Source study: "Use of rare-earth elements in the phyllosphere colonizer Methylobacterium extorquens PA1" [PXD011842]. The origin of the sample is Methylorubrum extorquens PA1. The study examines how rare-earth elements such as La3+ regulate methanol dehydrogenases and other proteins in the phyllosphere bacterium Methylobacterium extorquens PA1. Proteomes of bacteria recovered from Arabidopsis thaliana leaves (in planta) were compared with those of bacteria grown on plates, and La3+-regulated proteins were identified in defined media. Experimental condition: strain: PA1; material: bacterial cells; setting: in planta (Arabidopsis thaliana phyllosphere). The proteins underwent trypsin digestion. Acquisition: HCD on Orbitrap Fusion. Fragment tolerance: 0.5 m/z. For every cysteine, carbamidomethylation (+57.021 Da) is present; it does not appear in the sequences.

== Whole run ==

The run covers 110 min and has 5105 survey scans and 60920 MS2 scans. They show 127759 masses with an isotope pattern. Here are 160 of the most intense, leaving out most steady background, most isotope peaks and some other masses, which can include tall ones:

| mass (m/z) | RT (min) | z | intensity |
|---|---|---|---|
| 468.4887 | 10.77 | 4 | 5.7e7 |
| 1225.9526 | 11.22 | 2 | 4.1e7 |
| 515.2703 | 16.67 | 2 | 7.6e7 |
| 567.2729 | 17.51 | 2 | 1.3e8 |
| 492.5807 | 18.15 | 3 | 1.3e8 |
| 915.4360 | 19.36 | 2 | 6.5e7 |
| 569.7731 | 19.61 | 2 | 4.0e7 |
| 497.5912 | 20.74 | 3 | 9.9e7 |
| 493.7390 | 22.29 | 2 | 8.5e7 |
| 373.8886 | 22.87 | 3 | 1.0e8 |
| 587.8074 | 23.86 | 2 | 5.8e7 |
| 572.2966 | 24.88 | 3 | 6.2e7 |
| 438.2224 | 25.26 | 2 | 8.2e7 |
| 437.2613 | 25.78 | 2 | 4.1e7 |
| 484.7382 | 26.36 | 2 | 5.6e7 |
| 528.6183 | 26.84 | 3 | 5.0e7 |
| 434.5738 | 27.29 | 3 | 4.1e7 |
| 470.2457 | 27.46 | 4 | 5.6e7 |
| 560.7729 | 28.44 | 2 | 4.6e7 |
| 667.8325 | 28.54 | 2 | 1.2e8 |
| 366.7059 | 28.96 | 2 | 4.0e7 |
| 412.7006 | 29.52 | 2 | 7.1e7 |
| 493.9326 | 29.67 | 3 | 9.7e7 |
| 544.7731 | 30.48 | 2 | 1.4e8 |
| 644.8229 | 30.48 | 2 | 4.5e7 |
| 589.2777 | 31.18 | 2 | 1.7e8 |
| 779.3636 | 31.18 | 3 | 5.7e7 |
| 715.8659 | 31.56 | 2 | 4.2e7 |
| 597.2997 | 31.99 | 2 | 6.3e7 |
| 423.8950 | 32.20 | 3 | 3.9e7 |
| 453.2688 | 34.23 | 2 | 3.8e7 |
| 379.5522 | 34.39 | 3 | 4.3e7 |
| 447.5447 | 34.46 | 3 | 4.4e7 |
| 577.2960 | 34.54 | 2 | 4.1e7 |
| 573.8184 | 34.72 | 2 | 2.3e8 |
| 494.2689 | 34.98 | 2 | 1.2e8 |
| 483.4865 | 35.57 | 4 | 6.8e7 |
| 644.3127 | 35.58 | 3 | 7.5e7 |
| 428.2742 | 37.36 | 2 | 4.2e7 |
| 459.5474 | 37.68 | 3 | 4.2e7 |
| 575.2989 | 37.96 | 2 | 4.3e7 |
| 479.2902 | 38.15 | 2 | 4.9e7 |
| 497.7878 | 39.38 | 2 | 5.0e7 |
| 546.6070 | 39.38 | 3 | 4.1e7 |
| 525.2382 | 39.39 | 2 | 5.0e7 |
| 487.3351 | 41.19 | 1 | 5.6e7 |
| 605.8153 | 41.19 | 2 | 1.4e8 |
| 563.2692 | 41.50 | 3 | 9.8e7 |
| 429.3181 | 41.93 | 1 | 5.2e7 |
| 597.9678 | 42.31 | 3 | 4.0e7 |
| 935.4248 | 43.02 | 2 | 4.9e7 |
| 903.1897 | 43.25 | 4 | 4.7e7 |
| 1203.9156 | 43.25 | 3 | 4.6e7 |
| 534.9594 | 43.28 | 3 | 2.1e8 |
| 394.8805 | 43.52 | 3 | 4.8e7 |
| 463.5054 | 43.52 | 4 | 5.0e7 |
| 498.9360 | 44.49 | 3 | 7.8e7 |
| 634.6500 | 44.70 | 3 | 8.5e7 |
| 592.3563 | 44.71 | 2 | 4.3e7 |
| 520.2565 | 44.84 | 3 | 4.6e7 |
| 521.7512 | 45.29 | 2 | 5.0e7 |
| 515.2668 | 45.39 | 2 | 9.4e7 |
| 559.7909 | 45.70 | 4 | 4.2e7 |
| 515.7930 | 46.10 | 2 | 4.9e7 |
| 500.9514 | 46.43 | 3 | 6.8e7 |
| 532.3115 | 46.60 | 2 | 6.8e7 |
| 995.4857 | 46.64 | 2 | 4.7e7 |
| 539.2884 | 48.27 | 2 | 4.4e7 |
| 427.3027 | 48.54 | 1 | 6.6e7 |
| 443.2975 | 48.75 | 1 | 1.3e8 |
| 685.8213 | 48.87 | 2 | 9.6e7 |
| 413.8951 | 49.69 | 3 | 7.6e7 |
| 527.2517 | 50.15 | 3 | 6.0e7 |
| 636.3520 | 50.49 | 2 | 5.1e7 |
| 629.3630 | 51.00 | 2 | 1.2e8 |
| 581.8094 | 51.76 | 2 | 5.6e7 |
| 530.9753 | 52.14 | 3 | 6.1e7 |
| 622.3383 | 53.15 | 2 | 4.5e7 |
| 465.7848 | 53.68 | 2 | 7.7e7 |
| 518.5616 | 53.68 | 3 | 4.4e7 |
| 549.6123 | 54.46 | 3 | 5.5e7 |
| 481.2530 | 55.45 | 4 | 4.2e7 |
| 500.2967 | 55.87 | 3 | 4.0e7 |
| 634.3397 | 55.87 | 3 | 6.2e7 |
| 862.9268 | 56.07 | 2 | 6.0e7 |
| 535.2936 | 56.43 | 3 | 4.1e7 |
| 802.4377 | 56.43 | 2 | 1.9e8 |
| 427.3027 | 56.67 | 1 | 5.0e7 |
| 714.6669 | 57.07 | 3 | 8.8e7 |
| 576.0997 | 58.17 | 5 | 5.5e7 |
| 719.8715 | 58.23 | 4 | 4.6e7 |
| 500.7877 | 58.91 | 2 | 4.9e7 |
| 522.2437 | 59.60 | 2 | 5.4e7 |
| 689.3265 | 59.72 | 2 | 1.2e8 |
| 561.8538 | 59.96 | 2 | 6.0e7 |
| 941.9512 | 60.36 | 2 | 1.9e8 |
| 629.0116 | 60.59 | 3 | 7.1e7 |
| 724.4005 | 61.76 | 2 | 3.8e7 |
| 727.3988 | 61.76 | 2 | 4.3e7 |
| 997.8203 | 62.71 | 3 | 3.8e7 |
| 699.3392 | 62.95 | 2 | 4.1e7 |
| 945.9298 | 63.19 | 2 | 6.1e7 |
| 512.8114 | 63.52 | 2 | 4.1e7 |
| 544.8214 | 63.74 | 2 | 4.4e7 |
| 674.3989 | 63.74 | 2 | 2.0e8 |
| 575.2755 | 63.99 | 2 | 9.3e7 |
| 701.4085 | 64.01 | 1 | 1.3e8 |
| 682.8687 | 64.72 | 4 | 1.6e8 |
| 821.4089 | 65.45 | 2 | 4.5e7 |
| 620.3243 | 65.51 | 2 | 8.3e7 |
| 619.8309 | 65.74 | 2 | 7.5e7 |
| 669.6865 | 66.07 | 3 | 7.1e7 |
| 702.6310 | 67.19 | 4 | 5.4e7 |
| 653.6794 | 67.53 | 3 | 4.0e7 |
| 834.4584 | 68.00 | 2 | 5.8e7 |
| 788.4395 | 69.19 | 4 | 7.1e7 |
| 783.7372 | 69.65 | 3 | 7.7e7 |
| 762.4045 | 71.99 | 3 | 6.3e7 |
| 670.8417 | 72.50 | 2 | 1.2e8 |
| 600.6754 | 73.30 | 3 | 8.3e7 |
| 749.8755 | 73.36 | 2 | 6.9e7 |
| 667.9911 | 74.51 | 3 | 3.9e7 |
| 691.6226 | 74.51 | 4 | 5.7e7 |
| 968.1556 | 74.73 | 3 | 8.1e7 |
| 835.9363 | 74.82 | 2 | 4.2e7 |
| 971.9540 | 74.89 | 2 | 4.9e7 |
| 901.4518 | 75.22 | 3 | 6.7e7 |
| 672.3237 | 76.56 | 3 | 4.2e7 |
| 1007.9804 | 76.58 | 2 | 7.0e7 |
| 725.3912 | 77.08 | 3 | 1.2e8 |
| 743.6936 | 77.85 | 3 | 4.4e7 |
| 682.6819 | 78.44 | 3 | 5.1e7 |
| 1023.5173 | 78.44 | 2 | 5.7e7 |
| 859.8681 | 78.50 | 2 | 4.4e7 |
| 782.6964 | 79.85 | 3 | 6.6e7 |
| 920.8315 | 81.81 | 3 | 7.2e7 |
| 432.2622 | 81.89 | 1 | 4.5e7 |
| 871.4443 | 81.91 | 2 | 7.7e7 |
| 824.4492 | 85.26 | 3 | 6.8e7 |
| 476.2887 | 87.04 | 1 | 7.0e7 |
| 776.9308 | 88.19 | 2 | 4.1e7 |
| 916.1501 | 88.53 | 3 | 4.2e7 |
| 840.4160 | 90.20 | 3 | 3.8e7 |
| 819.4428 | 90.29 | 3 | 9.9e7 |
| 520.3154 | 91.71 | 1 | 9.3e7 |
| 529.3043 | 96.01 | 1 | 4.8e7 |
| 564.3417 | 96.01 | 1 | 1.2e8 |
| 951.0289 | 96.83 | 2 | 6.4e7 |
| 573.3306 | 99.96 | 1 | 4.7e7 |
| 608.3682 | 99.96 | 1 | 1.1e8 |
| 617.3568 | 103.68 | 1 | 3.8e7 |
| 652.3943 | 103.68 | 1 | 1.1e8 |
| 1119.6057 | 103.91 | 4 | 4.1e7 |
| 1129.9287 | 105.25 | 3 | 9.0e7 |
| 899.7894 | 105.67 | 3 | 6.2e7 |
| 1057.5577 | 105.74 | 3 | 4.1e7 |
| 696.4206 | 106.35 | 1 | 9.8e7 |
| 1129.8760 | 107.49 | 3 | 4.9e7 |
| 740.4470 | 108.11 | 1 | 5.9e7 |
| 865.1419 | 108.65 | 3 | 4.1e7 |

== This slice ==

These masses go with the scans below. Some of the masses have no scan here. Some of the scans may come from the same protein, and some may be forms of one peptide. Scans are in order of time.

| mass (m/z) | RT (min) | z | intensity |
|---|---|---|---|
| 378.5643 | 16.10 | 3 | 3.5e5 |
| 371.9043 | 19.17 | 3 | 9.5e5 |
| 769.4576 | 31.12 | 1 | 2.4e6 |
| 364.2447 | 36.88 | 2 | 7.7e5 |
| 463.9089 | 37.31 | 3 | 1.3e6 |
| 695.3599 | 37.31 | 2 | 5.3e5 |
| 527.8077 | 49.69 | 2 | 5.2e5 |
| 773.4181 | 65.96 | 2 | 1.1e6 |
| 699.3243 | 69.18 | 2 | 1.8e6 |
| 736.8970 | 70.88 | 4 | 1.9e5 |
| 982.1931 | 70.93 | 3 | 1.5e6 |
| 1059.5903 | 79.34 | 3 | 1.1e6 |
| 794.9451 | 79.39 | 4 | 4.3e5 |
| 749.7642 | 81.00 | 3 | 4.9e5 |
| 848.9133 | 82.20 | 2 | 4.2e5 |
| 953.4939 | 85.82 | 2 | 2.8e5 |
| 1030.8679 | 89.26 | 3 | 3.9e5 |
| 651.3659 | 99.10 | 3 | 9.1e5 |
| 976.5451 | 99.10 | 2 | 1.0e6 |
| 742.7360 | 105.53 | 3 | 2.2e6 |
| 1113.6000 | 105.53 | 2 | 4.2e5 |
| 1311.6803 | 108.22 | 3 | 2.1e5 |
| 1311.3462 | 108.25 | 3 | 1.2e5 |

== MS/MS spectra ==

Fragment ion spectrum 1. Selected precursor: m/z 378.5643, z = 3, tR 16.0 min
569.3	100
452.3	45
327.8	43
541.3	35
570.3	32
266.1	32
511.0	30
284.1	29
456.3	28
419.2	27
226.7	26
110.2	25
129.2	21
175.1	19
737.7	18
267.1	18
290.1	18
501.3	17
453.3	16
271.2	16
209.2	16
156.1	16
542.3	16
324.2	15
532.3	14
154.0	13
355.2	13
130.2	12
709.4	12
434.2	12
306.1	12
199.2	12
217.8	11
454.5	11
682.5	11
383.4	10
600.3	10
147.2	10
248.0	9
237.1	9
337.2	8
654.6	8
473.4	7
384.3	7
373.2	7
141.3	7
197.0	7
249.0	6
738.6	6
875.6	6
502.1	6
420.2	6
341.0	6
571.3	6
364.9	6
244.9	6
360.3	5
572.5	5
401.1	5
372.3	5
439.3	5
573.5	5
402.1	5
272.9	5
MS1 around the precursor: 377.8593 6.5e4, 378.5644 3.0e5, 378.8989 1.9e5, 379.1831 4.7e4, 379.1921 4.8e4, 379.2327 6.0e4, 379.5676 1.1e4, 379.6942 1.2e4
Best match: ILRGEIPAHK (confidence 99%)
Peak assignments:
Imm-H	110.2
y1	147.2
a2	199.2
b2-H2O	209.2
y2-H2O	266.1
y2	284.1
y3-H2O	337.2
y3 or a3	355.2
b3	383.4
y4-H2O	434.2
y4	452.3
y4 iso1	453.3
y9(2+)	511.0
b5	569.3
b5 iso1	570.3
b6	682.5

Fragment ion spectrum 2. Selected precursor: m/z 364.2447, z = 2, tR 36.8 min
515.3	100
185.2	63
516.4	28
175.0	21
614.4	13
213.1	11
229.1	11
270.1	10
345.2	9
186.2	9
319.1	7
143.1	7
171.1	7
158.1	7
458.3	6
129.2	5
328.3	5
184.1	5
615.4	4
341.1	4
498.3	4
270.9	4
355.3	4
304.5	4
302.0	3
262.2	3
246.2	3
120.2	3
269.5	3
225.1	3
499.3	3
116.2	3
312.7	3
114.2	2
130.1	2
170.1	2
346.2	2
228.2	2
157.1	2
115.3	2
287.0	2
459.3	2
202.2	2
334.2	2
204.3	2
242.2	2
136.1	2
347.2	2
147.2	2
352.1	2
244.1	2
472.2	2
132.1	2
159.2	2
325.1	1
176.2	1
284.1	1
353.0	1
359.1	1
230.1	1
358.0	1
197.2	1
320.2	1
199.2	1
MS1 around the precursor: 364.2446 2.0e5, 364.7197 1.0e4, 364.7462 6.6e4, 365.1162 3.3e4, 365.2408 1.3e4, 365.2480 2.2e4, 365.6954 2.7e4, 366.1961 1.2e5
Best match: LVGLVAR (confidence 99%)
Peak assignments:
y1-H2O	157.1
y1-NH3	158.1
y1	175.0
a2	185.2
b2	213.1
y2-H2O	228.2
y2-NH3	229.1
y2	246.2
b3	270.1
y3	345.2
y4	458.3
y4 iso1	459.3
y5-NH3	498.3
y5	515.3
y5 iso1	516.4
y6	614.4
y6 iso1	615.4

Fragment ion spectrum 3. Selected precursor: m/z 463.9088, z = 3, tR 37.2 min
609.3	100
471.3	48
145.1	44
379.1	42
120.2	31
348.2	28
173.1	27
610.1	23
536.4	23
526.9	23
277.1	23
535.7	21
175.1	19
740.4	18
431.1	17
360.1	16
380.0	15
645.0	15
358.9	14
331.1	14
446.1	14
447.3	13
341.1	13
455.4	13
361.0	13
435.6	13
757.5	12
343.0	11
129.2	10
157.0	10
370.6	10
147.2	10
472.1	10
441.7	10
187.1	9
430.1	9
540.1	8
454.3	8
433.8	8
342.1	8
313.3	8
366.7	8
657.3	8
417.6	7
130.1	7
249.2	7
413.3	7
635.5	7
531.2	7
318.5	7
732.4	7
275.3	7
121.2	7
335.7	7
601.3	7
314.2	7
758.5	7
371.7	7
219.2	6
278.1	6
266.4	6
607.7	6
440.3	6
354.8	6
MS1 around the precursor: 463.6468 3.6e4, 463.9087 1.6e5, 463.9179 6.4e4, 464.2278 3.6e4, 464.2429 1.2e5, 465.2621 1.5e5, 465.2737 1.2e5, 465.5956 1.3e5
Best match: TAFEALPEAERR (confidence 99%)
Peak assignments:
Imm-F	120.2
a2	145.1
b2	173.1
y1	175.1
y2	331.1
y6(2+)	379.1
y8(2+)	471.3
y4	531.2
y9(2+)	535.7
y10(2+)	609.3
y11(2+)	645.0
y6	757.5
y6 iso1	758.5

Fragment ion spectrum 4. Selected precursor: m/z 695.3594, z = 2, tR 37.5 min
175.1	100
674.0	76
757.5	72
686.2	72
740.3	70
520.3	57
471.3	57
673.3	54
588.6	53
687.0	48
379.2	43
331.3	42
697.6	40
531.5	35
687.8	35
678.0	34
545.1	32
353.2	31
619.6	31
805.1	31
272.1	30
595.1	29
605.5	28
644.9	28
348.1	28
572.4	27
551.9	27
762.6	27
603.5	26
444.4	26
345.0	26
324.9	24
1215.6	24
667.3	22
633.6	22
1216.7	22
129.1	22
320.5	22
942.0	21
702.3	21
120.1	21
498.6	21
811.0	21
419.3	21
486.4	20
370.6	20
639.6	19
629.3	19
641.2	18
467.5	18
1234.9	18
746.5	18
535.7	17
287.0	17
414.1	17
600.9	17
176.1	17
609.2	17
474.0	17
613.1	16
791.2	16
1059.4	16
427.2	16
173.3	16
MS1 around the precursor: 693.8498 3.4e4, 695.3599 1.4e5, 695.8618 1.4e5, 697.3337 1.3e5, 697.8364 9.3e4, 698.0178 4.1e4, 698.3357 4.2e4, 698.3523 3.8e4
The same neutral mass as scan 3, at another charge and at about the same time. Recurring here: scan 3's b2, y1, y2, y4, y6, y6(2+), y8(2+) and y11(2+).
Best match: TAFEALPEAERR (confidence 99%)
Peak assignments:
Imm-F	120.1
b2	173.3
y1	175.1
y2	331.3
y6(2+)	379.2
y8(2+)	471.3
b5	520.3
y4	531.5
y11(2+)	644.9
precursor-H2O(2+)	686.2
y6	757.5
b10	1059.4
b11	1215.6
b11 iso1	1216.7

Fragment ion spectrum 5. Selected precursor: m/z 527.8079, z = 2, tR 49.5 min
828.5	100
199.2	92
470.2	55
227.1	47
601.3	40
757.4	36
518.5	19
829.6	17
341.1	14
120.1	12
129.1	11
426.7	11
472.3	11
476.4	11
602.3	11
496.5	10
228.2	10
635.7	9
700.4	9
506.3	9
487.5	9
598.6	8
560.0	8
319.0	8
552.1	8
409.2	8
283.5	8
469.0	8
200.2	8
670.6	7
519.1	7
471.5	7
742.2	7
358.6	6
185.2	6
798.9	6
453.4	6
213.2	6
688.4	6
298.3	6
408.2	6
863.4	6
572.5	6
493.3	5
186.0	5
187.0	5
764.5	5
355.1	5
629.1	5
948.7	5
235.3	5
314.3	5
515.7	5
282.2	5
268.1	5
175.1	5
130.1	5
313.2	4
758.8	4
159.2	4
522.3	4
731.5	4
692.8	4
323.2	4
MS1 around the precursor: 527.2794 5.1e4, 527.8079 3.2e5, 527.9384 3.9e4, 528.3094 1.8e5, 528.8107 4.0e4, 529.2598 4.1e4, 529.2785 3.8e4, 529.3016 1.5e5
Best match: LIAGVMPPTR (confidence 99%)
Peak assignments:
y1	175.1
a2	199.2
b2	227.1
b3	298.3
y4	470.2
y5	601.3
y5 iso1	602.3
y6	700.4
y7	757.4
y8	828.5
y8 iso1	829.6

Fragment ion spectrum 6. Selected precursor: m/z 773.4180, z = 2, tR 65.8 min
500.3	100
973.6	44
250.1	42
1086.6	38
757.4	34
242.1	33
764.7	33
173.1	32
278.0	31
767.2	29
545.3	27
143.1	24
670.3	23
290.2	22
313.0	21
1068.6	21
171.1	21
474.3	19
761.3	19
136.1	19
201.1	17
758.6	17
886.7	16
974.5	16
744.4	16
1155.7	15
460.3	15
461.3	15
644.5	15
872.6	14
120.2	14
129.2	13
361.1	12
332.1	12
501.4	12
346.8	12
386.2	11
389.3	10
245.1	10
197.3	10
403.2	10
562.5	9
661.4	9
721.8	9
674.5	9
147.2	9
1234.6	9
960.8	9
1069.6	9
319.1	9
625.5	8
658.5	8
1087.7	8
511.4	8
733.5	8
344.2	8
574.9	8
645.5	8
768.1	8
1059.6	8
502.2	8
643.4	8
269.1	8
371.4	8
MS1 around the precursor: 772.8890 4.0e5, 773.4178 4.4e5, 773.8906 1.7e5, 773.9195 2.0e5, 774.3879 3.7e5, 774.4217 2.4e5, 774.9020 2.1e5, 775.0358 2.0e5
Best match: AVAAFLSESGLPAGAGK (confidence 99%)
Peak assignments:
Imm-F	120.2
a2	143.1
y1	147.2
b2	171.1
b3	242.1
y4	332.1
y5-NH3	386.2
y5	403.2
b5	460.3
y6	500.3
y6 iso1	501.4
a6	545.3
b7-NH3	643.4
y8	670.3
y9	757.4
y9 iso1	758.6
precursor-H2O(2+)	764.7
y11	973.6
y11 iso1	974.5
y12-H2O	1068.6
y12	1086.6
y12 iso1	1087.7

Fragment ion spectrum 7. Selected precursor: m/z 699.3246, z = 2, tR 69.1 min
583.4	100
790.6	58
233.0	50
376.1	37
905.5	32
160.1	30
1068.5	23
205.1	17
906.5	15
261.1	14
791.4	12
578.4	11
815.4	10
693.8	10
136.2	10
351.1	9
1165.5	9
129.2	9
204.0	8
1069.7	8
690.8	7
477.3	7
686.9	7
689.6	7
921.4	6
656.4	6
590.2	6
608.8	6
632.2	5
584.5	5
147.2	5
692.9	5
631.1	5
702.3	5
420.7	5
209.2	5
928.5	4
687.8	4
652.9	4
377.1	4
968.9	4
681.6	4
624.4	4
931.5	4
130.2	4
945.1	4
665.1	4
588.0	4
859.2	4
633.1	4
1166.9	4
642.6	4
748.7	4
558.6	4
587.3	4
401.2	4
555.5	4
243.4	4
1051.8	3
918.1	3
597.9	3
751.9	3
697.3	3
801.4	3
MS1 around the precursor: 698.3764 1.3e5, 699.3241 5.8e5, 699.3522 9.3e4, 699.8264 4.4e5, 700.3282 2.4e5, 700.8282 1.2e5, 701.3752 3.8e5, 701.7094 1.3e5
Best match: MTPYDPDNIFGK (confidence 99%)
Peak assignments:
y1-H2O	129.2
Imm-Y	136.2
y1	147.2
y2	204.0
a2	205.1
b2	233.0
y3	351.1
y5	578.4
y10(2+)	583.4
b5-H2O	590.2
y7	790.6
y7 iso1	791.4
y8	905.5
y8 iso1	906.5
y9	1068.5
y9 iso1	1069.7
y10	1165.5

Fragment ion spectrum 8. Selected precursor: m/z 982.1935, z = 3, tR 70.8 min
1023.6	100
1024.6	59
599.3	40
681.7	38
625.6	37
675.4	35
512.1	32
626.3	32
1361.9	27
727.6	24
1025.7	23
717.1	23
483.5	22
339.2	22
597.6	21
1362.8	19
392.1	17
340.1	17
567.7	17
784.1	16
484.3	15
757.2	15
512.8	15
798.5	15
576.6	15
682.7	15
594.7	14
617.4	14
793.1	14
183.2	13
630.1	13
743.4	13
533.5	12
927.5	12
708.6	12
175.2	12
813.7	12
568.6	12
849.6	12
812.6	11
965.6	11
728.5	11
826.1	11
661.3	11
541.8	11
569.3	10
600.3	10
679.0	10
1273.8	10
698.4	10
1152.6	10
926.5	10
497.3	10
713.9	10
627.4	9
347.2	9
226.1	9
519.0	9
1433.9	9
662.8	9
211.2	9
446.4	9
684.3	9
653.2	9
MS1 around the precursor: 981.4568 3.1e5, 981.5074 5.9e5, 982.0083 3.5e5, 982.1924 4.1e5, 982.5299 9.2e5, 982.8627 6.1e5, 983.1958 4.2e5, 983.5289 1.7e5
Best match: GRPSVAPASAAVEGVYAPLQPGAAGAPVLDR (confidence 99%)
Peak assignments:
y1	175.2
b11(2+)	483.5
b5	497.3
y12(2+)	576.6
b13(2+)	597.6
y5	599.3
y5 iso1	600.3
b14(2+)	625.6
b15(2+)	675.4
y14(2+)	681.7
y15(2+)	717.1
y7	727.6
y7 iso1	728.5
b16(2+)	757.2
y8 or y16(2+)	798.5
y10	926.5
b11	965.6
y11	1023.6
y11 iso1	1024.6
y14	1361.9
y14 iso1	1362.8

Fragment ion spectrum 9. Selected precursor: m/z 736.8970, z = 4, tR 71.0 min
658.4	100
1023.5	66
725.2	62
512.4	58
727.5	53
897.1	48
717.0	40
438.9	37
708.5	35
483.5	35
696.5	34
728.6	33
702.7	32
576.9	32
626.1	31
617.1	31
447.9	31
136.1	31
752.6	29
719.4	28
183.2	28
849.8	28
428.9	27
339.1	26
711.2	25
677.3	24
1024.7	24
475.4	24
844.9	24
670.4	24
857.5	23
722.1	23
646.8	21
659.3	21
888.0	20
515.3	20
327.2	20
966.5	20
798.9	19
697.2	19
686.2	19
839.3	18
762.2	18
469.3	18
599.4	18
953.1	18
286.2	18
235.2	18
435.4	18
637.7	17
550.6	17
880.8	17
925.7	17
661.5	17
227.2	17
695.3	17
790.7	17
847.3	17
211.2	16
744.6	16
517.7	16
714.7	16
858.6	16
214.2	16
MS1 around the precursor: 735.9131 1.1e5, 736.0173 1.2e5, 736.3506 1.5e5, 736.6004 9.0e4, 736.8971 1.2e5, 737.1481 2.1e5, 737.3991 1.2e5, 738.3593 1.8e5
The same neutral mass as scan 8, in a different charge state and at about the same time. The peaks in common include scan 8's b11(2+), b14(2+), y5, y7, y11 and y15(2+).
Best match: GRPSVAPASAAVEGVYAPLQPGAAGAPVLDR (confidence 90%)
Peak assignments:
Imm-Y	136.1
b2	214.2
y9(2+)	435.4
b10(2+)	447.9
a5	469.3
b11(2+)	483.5
y11(2+)	512.4
y5	599.4
b14(2+)	626.1
y6	670.4
y15(2+)	717.0
b8-NH3	719.4
y7	727.5
y7 iso1	728.6
y11	1023.5
y11 iso1	1024.7

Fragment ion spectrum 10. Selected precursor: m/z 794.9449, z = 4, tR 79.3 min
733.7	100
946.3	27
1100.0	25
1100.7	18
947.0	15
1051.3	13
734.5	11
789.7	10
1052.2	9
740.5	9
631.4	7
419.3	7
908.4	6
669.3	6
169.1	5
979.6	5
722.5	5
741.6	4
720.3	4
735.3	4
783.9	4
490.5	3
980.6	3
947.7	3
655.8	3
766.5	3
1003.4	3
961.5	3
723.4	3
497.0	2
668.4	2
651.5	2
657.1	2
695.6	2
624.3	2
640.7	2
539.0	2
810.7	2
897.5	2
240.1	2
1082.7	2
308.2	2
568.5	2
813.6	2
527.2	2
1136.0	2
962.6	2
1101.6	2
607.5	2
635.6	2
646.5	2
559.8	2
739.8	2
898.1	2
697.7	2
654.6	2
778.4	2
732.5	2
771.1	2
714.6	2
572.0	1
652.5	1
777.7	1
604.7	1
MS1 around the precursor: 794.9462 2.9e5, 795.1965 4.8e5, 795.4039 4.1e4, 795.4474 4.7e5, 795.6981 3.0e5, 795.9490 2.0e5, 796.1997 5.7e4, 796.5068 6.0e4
Best match: TPASGLAAAPAAPPLPGVQAEARPAATGLLLGGGR (confidence 90%)
Peak assignments:
y7-NH3	668.4
b8	669.3
b9-H2O	722.5
b9-H2O iso1	723.4
y23(3+)	733.7
b9	740.5
b9 iso1	741.6
b11	908.4
y20(2+)	946.3
b12	979.6
b12 iso1	980.6
y22(2+)	1051.3
y12	1082.7
y23(2+)	1100.0

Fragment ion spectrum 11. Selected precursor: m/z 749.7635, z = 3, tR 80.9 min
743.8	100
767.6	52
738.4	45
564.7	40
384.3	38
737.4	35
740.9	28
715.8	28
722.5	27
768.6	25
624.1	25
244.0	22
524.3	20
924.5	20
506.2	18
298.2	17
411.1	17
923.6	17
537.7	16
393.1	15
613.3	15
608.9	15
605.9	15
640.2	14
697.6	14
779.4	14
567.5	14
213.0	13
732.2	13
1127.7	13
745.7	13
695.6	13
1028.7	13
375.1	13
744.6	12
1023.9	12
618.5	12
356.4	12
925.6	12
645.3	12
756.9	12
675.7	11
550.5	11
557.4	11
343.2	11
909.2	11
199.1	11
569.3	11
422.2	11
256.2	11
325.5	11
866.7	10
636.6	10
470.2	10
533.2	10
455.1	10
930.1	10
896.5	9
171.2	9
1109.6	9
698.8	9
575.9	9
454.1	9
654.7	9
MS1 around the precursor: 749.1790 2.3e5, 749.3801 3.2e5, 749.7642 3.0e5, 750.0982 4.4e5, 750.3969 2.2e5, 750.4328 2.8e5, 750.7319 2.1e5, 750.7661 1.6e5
Best match: FKVQPDPASGVVVGVPEALLPK (confidence 90%)
Peak assignments:
y7(2+)	384.3
b12(2+)	613.3
b15(2+)	740.9
precursor-H2O(3+)	743.8
y7	767.6
y7 iso1	768.6
y8	866.7
y9	923.6

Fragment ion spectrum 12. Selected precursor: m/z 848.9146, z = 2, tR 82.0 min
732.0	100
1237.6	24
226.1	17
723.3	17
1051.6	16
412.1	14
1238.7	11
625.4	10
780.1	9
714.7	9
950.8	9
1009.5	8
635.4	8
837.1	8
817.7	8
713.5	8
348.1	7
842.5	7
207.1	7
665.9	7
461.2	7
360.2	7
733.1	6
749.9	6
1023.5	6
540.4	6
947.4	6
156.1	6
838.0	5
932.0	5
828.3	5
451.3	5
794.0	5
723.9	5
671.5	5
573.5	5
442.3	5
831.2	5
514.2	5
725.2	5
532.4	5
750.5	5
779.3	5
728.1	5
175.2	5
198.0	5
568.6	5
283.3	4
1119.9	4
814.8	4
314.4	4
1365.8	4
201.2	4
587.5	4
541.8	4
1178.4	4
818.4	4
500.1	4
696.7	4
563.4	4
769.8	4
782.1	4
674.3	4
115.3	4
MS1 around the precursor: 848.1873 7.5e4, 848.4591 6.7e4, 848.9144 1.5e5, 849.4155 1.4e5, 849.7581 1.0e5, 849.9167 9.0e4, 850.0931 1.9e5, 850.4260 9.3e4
Best match: SFPQGETSLDALFER (confidence 99%)
Peak assignments:
y1	175.2
a2	207.1
b4-H2O	442.3
y3	451.3
y5	635.4
y13(2+)	732.0
y6	750.5
b9	947.4
y9	1051.6
y11	1237.6
y11 iso1	1238.7

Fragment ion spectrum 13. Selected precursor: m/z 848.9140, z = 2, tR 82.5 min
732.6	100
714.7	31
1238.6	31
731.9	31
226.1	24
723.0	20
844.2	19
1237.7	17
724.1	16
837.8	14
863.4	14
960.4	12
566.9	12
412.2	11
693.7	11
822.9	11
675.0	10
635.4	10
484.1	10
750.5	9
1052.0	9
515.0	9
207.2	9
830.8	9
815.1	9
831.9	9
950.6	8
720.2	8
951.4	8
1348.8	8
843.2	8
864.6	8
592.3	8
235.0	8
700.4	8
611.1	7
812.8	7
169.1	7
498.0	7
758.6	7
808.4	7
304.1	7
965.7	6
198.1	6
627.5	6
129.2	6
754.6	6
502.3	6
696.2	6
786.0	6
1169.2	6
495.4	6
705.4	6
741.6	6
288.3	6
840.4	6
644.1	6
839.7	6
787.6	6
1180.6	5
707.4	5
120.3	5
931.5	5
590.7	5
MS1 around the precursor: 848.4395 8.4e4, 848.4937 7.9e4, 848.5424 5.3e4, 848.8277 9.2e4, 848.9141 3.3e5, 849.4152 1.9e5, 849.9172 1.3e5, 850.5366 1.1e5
The same precursor as scan 12 and at about the same time. Shared peaks include that scan's y5, y6, y11 and y13(2+).
Best match: SFPQGETSLDALFER (confidence 99%)
Peak assignments:
Imm-F	120.3
a2	207.2
b2	235.0
y5	635.4
y13-H2O(2+)	723.0
y13(2+)	731.9
y6	750.5
y7	863.4
y7 iso1	864.6
y8	950.6
y10	1180.6
y11	1237.7

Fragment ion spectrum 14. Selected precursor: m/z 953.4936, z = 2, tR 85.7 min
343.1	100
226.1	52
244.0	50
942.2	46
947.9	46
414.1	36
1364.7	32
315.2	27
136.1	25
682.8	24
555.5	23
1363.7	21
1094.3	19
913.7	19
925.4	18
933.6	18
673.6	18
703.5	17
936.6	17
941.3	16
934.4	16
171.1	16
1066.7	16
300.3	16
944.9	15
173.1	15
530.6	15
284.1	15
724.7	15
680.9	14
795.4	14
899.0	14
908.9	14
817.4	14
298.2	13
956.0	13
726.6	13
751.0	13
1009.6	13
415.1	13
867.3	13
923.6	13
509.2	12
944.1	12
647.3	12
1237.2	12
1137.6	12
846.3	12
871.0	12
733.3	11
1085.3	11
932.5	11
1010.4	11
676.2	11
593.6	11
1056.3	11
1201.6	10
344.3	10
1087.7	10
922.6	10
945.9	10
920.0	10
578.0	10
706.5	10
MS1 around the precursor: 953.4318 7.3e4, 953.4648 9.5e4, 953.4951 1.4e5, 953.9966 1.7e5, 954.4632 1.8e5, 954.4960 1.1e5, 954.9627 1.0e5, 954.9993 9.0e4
Best match: no confident match

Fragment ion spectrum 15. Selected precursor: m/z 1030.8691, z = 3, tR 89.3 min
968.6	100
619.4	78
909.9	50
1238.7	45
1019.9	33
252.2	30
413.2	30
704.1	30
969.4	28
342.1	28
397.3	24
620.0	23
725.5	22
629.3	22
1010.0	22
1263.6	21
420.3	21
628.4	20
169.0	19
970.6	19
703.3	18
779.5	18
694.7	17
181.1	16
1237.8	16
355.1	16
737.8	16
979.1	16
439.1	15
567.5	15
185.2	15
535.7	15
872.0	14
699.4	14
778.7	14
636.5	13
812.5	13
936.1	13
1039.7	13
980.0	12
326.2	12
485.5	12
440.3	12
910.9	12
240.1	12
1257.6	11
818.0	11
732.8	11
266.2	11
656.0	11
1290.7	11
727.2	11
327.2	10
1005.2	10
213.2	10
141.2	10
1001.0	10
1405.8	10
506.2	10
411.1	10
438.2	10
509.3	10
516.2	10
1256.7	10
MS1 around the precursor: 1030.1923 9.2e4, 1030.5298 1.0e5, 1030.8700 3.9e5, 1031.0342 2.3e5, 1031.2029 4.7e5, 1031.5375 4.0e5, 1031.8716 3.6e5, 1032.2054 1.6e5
Best match: LVIAVANNFSPFPEDAPAPTAPTAATGPTPR (confidence 90%)
Peak assignments:
a2	185.2
b2	213.2
b3	326.2
b4	397.3
y5-H2O	509.3
b6	567.5
y13(2+)	619.4
y6	628.4
y7	699.4
y15(2+)	703.3
y19(2+)	909.9
y10	968.6
y10 iso1	969.4
y11	1039.7
y13	1237.8
b12-NH3	1256.7
y14-H2O	1290.7
y15	1405.8

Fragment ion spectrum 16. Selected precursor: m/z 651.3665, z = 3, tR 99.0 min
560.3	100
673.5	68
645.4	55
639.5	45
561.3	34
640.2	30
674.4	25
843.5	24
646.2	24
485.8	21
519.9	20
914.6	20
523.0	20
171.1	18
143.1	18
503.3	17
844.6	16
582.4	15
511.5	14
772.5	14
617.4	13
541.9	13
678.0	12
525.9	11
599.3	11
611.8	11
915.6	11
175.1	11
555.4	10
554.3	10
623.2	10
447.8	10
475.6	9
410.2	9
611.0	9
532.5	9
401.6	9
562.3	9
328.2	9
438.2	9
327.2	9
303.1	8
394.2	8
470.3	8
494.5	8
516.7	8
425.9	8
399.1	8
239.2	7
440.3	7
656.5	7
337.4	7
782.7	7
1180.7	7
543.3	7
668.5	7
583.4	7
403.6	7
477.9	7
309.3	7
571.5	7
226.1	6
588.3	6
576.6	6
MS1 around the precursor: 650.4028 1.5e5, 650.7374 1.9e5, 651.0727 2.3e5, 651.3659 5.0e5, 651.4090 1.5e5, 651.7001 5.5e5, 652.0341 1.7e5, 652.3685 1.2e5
Best match: GLLDAEPQTLAAVIGTVQR (confidence 99%)
Peak assignments:
a2	143.1
b2	171.1
y1	175.1
y2	303.1
y6(2+)	337.4
b4	399.1
b5	470.3
y4	503.3
b10(2+)	519.9
y5-NH3	543.3
b11(2+)	555.4
y5	560.3
y5 iso1	561.3
b6	599.3
precursor-H2O(3+)	645.4
y6	673.5
y6 iso1	674.4
y7	772.5
y8	843.5
y8 iso1	844.6
y9	914.6
y9 iso1	915.6
b12	1180.7

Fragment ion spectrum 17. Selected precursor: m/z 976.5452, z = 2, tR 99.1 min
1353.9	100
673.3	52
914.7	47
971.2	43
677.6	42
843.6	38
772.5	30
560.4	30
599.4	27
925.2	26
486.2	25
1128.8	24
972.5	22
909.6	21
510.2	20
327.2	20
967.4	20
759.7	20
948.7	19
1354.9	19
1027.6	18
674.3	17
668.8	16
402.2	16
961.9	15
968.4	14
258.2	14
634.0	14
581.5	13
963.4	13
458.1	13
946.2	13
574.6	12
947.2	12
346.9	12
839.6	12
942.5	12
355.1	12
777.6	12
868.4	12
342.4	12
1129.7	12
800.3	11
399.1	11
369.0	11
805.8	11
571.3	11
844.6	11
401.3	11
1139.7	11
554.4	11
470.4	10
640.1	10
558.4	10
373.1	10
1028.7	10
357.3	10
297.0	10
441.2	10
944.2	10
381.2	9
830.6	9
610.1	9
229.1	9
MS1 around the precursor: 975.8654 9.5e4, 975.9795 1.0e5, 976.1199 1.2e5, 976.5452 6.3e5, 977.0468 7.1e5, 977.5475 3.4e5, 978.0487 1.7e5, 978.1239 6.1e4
Same neutral mass as scan 16, at another charge and at about the same time. The peaks in common include scan 16's b5, b6, y5, y6, y7, y8 and y9.
Best match: GLLDAEPQTLAAVIGTVQR (confidence 99%)
Peak assignments:
b4-H2O	381.2
y3	402.2
y9(2+)	458.1
b5	470.4
y4-NH3	486.2
y5	560.4
a6	571.3
b6-H2O	581.5
b6	599.4
y6	673.3
y6 iso1	674.3
y13(2+)	677.6
y7	772.5
y15(2+)	777.6
y8	843.6
y8 iso1	844.6
y9	914.7
precursor-H2O(2+)	967.4
y10	1027.6
y10 iso1	1028.7
y11	1128.8
y11 iso1	1129.7
y13	1353.9
y13 iso1	1354.9

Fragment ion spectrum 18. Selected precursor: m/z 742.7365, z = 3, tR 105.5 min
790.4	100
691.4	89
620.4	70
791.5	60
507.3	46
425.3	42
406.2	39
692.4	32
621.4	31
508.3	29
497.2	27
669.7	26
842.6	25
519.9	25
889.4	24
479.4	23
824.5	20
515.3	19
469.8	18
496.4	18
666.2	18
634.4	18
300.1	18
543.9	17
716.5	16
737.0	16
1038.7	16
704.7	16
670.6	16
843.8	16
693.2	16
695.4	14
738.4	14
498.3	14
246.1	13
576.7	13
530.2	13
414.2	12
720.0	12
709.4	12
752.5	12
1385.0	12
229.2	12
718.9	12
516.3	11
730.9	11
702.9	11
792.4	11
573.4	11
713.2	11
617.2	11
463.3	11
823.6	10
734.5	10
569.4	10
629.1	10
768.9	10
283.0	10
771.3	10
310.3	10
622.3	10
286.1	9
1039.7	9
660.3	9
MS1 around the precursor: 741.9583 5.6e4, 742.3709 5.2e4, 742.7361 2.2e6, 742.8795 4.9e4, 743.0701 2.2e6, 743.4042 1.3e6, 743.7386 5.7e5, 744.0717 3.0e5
Best match: GAATTLGGAAAPVLDAVVAITCAR (confidence 99%)
Peak assignments:
y2	246.1
y3	406.2
b6-H2O	497.2
y4	507.3
b6	515.3
b13(2+)	519.9
y5	620.4
y5 iso1	621.4
b16-H2O(2+)	660.3
b16(2+)	669.7
y6	691.4
y6 iso1	692.4
b17(2+)	718.9
precursor-H2O(3+)	737.0
y7	790.4
y7 iso1	791.5
b11-H2O	824.5
b11	842.6
b11 iso1	843.8
y8	889.4
b13	1038.7
b13 iso1	1039.7

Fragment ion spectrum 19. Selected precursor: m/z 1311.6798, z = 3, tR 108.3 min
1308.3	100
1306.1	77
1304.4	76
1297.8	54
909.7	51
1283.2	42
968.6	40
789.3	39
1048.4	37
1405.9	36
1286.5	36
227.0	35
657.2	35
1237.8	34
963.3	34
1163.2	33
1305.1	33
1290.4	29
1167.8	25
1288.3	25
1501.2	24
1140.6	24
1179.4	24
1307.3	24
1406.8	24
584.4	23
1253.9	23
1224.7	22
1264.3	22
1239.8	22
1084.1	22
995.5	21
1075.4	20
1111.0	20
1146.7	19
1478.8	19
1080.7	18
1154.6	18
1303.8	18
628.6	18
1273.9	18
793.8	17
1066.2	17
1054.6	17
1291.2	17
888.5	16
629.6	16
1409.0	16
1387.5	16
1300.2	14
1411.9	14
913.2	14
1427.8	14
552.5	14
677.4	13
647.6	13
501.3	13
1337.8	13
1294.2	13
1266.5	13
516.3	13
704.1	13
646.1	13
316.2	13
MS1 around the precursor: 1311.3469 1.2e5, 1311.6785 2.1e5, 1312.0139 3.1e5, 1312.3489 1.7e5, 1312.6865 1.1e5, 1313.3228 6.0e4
Best match: ALADTVDRLVIAVANNFSPFPEDAPAPTAPTAATGPTPR with an M+1 precursor (confidence 90%)
Peak assignments:
b11(2+)	584.4
y19(2+)	909.7
y10	968.6
b10	1054.6
y22-H2O(2+)	1066.2
y22(2+)	1075.4
y12	1140.6
y34(3+)	1154.6
b11	1167.8
y13	1237.8
y25-H2O(2+)	1253.9
b24(2+)	1264.3
b25-H2O(2+)	1303.8
b13	1337.8
y15	1405.9
y15 iso1	1406.8
b14	1409.0

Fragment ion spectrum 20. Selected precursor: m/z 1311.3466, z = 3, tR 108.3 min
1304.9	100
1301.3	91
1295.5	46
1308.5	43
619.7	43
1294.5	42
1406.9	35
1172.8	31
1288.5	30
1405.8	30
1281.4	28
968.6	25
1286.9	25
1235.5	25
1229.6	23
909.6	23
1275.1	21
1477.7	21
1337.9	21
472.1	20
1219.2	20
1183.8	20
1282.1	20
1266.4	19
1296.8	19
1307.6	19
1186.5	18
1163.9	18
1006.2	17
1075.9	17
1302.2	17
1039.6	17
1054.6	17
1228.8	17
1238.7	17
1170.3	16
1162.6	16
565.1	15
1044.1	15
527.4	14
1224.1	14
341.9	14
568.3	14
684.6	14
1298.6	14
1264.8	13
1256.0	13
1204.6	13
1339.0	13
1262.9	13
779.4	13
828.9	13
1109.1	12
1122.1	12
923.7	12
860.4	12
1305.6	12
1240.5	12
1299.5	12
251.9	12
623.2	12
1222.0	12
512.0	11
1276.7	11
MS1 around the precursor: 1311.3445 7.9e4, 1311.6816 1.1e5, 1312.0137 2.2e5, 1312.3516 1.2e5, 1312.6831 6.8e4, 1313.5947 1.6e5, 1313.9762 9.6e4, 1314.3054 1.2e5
Relative to scan 15, this peptide measures about 841.43 Da heavier. Recurring here: scan 15's y10, y11, y15 and y19(2+). Moved by the same mass: that scan's b2 to 1054.6 (b10 here), b4 to 1238.7 (b12 here).
Best match: ALADTVDRLVIAVANNFSPFPEDAPAPTAPTAATGPTPR (confidence 90%)
Peak assignments:
b5	472.1
y5	527.4
y13(2+) or b12(2+)	619.7
y19(2+)	909.6
y10	968.6
y11	1039.6
b10	1054.6
b23(2+)	1228.8
b12	1238.7
y25(2+)	1262.9
y26(2+)	1298.6
precursor-H2O(3+)	1305.6
y14	1308.5
b13	1337.9
b13 iso1	1339.0
y15	1405.8

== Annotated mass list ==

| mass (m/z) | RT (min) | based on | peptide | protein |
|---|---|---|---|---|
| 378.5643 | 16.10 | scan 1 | ILRGEIPAHK | HIT family protein (A0A1S1P5V0) |
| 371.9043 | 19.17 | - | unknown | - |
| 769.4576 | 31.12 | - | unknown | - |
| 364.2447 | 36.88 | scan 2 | LVGLVAR | Trypsin-like peptidase domain-containing protein (A0AAX3WMR2) |
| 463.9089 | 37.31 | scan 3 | TAFEALPEAERR | Trypsin-like peptidase domain-containing protein (A0AAX3WMR2) |
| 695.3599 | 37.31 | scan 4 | TAFEALPEAERR | Trypsin-like peptidase domain-containing protein (A0AAX3WMR2) |
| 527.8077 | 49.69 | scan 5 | LIAGVMPPTR | Trypsin-like peptidase domain-containing protein (A0AAX3WMR2) |
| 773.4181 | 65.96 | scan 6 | AVAAFLSESGLPAGAGK | Trypsin-like peptidase domain-containing protein (A0AAX3WMR2) |
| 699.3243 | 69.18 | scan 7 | MTPYDPDNIFGK | HIT family protein (A0A1S1P5V0) |
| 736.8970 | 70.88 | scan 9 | GRPSVAPASAAVEGVYAPLQPGAAGAPVLDR | Trypsin-like peptidase domain-containing protein (A0AAX3WMR2) |
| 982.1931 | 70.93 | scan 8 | GRPSVAPASAAVEGVYAPLQPGAAGAPVLDR | Trypsin-like peptidase domain-containing protein (A0AAX3WMR2) |
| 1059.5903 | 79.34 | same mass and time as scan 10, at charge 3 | TPASGLAAAPAAPPLPGVQAEARPAATGLLLGGGR | Trypsin-like peptidase domain-containing protein (A0AAX3WMR2) |
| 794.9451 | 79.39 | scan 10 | TPASGLAAAPAAPPLPGVQAEARPAATGLLLGGGR | Trypsin-like peptidase domain-containing protein (A0AAX3WMR2) |
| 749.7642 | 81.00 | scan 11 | FKVQPDPASGVVVGVPEALLPK | Trypsin-like peptidase domain-containing protein (A0AAX3WMR2) |
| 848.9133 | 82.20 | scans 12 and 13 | SFPQGETSLDALFER | a variant or close relative of Trypsin-like peptidase domain-containing protein (A0AAX3WMR2) |
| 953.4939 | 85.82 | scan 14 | unknown | - |
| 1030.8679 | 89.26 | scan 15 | LVIAVANNFSPFPEDAPAPTAPTAATGPTPR | Trypsin-like peptidase domain-containing protein (A0AAX3WMR2) |
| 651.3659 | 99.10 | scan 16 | GLLDAEPQTLAAVIGTVQR | HIT family protein (A0A1S1P5V0) |
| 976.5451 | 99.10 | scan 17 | GLLDAEPQTLAAVIGTVQR | HIT family protein (A0A1S1P5V0) |
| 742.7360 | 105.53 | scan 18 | GAATTLGGAAAPVLDAVVAITCAR | Trypsin-like peptidase domain-containing protein (A0AAX3WMR2) |
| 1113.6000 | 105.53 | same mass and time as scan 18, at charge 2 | GAATTLGGAAAPVLDAVVAITCAR | Trypsin-like peptidase domain-containing protein (A0AAX3WMR2) |
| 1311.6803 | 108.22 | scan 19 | ALADTVDRLVIAVANNFSPFPEDAPAPTAPTAATGPTPR with an M+1 precursor | Trypsin-like peptidase domain-containing protein (A0AAX3WMR2) |
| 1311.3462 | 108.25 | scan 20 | ALADTVDRLVIAVANNFSPFPEDAPAPTAPTAATGPTPR | Trypsin-like peptidase domain-containing protein (A0AAX3WMR2) |

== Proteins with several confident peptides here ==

- Scans 1, 7, 16 and 17: 3 peptides of HIT family protein (BK022_20200, A0A1S1P5V0, Methylorubrum extorquens). These scans cover residues 1-22 and 53-71 of its 142 residues.
- Scans 2, 3, 4, 5, 6, 8, 9, 10, 11, 12, 13, 15, 18, 19 and 20: 11 peptides of Trypsin-like peptidase domain-containing protein (KEC54_08130, A0AAX3WMR2, Methylorubrum extorquens) or of its close relatives.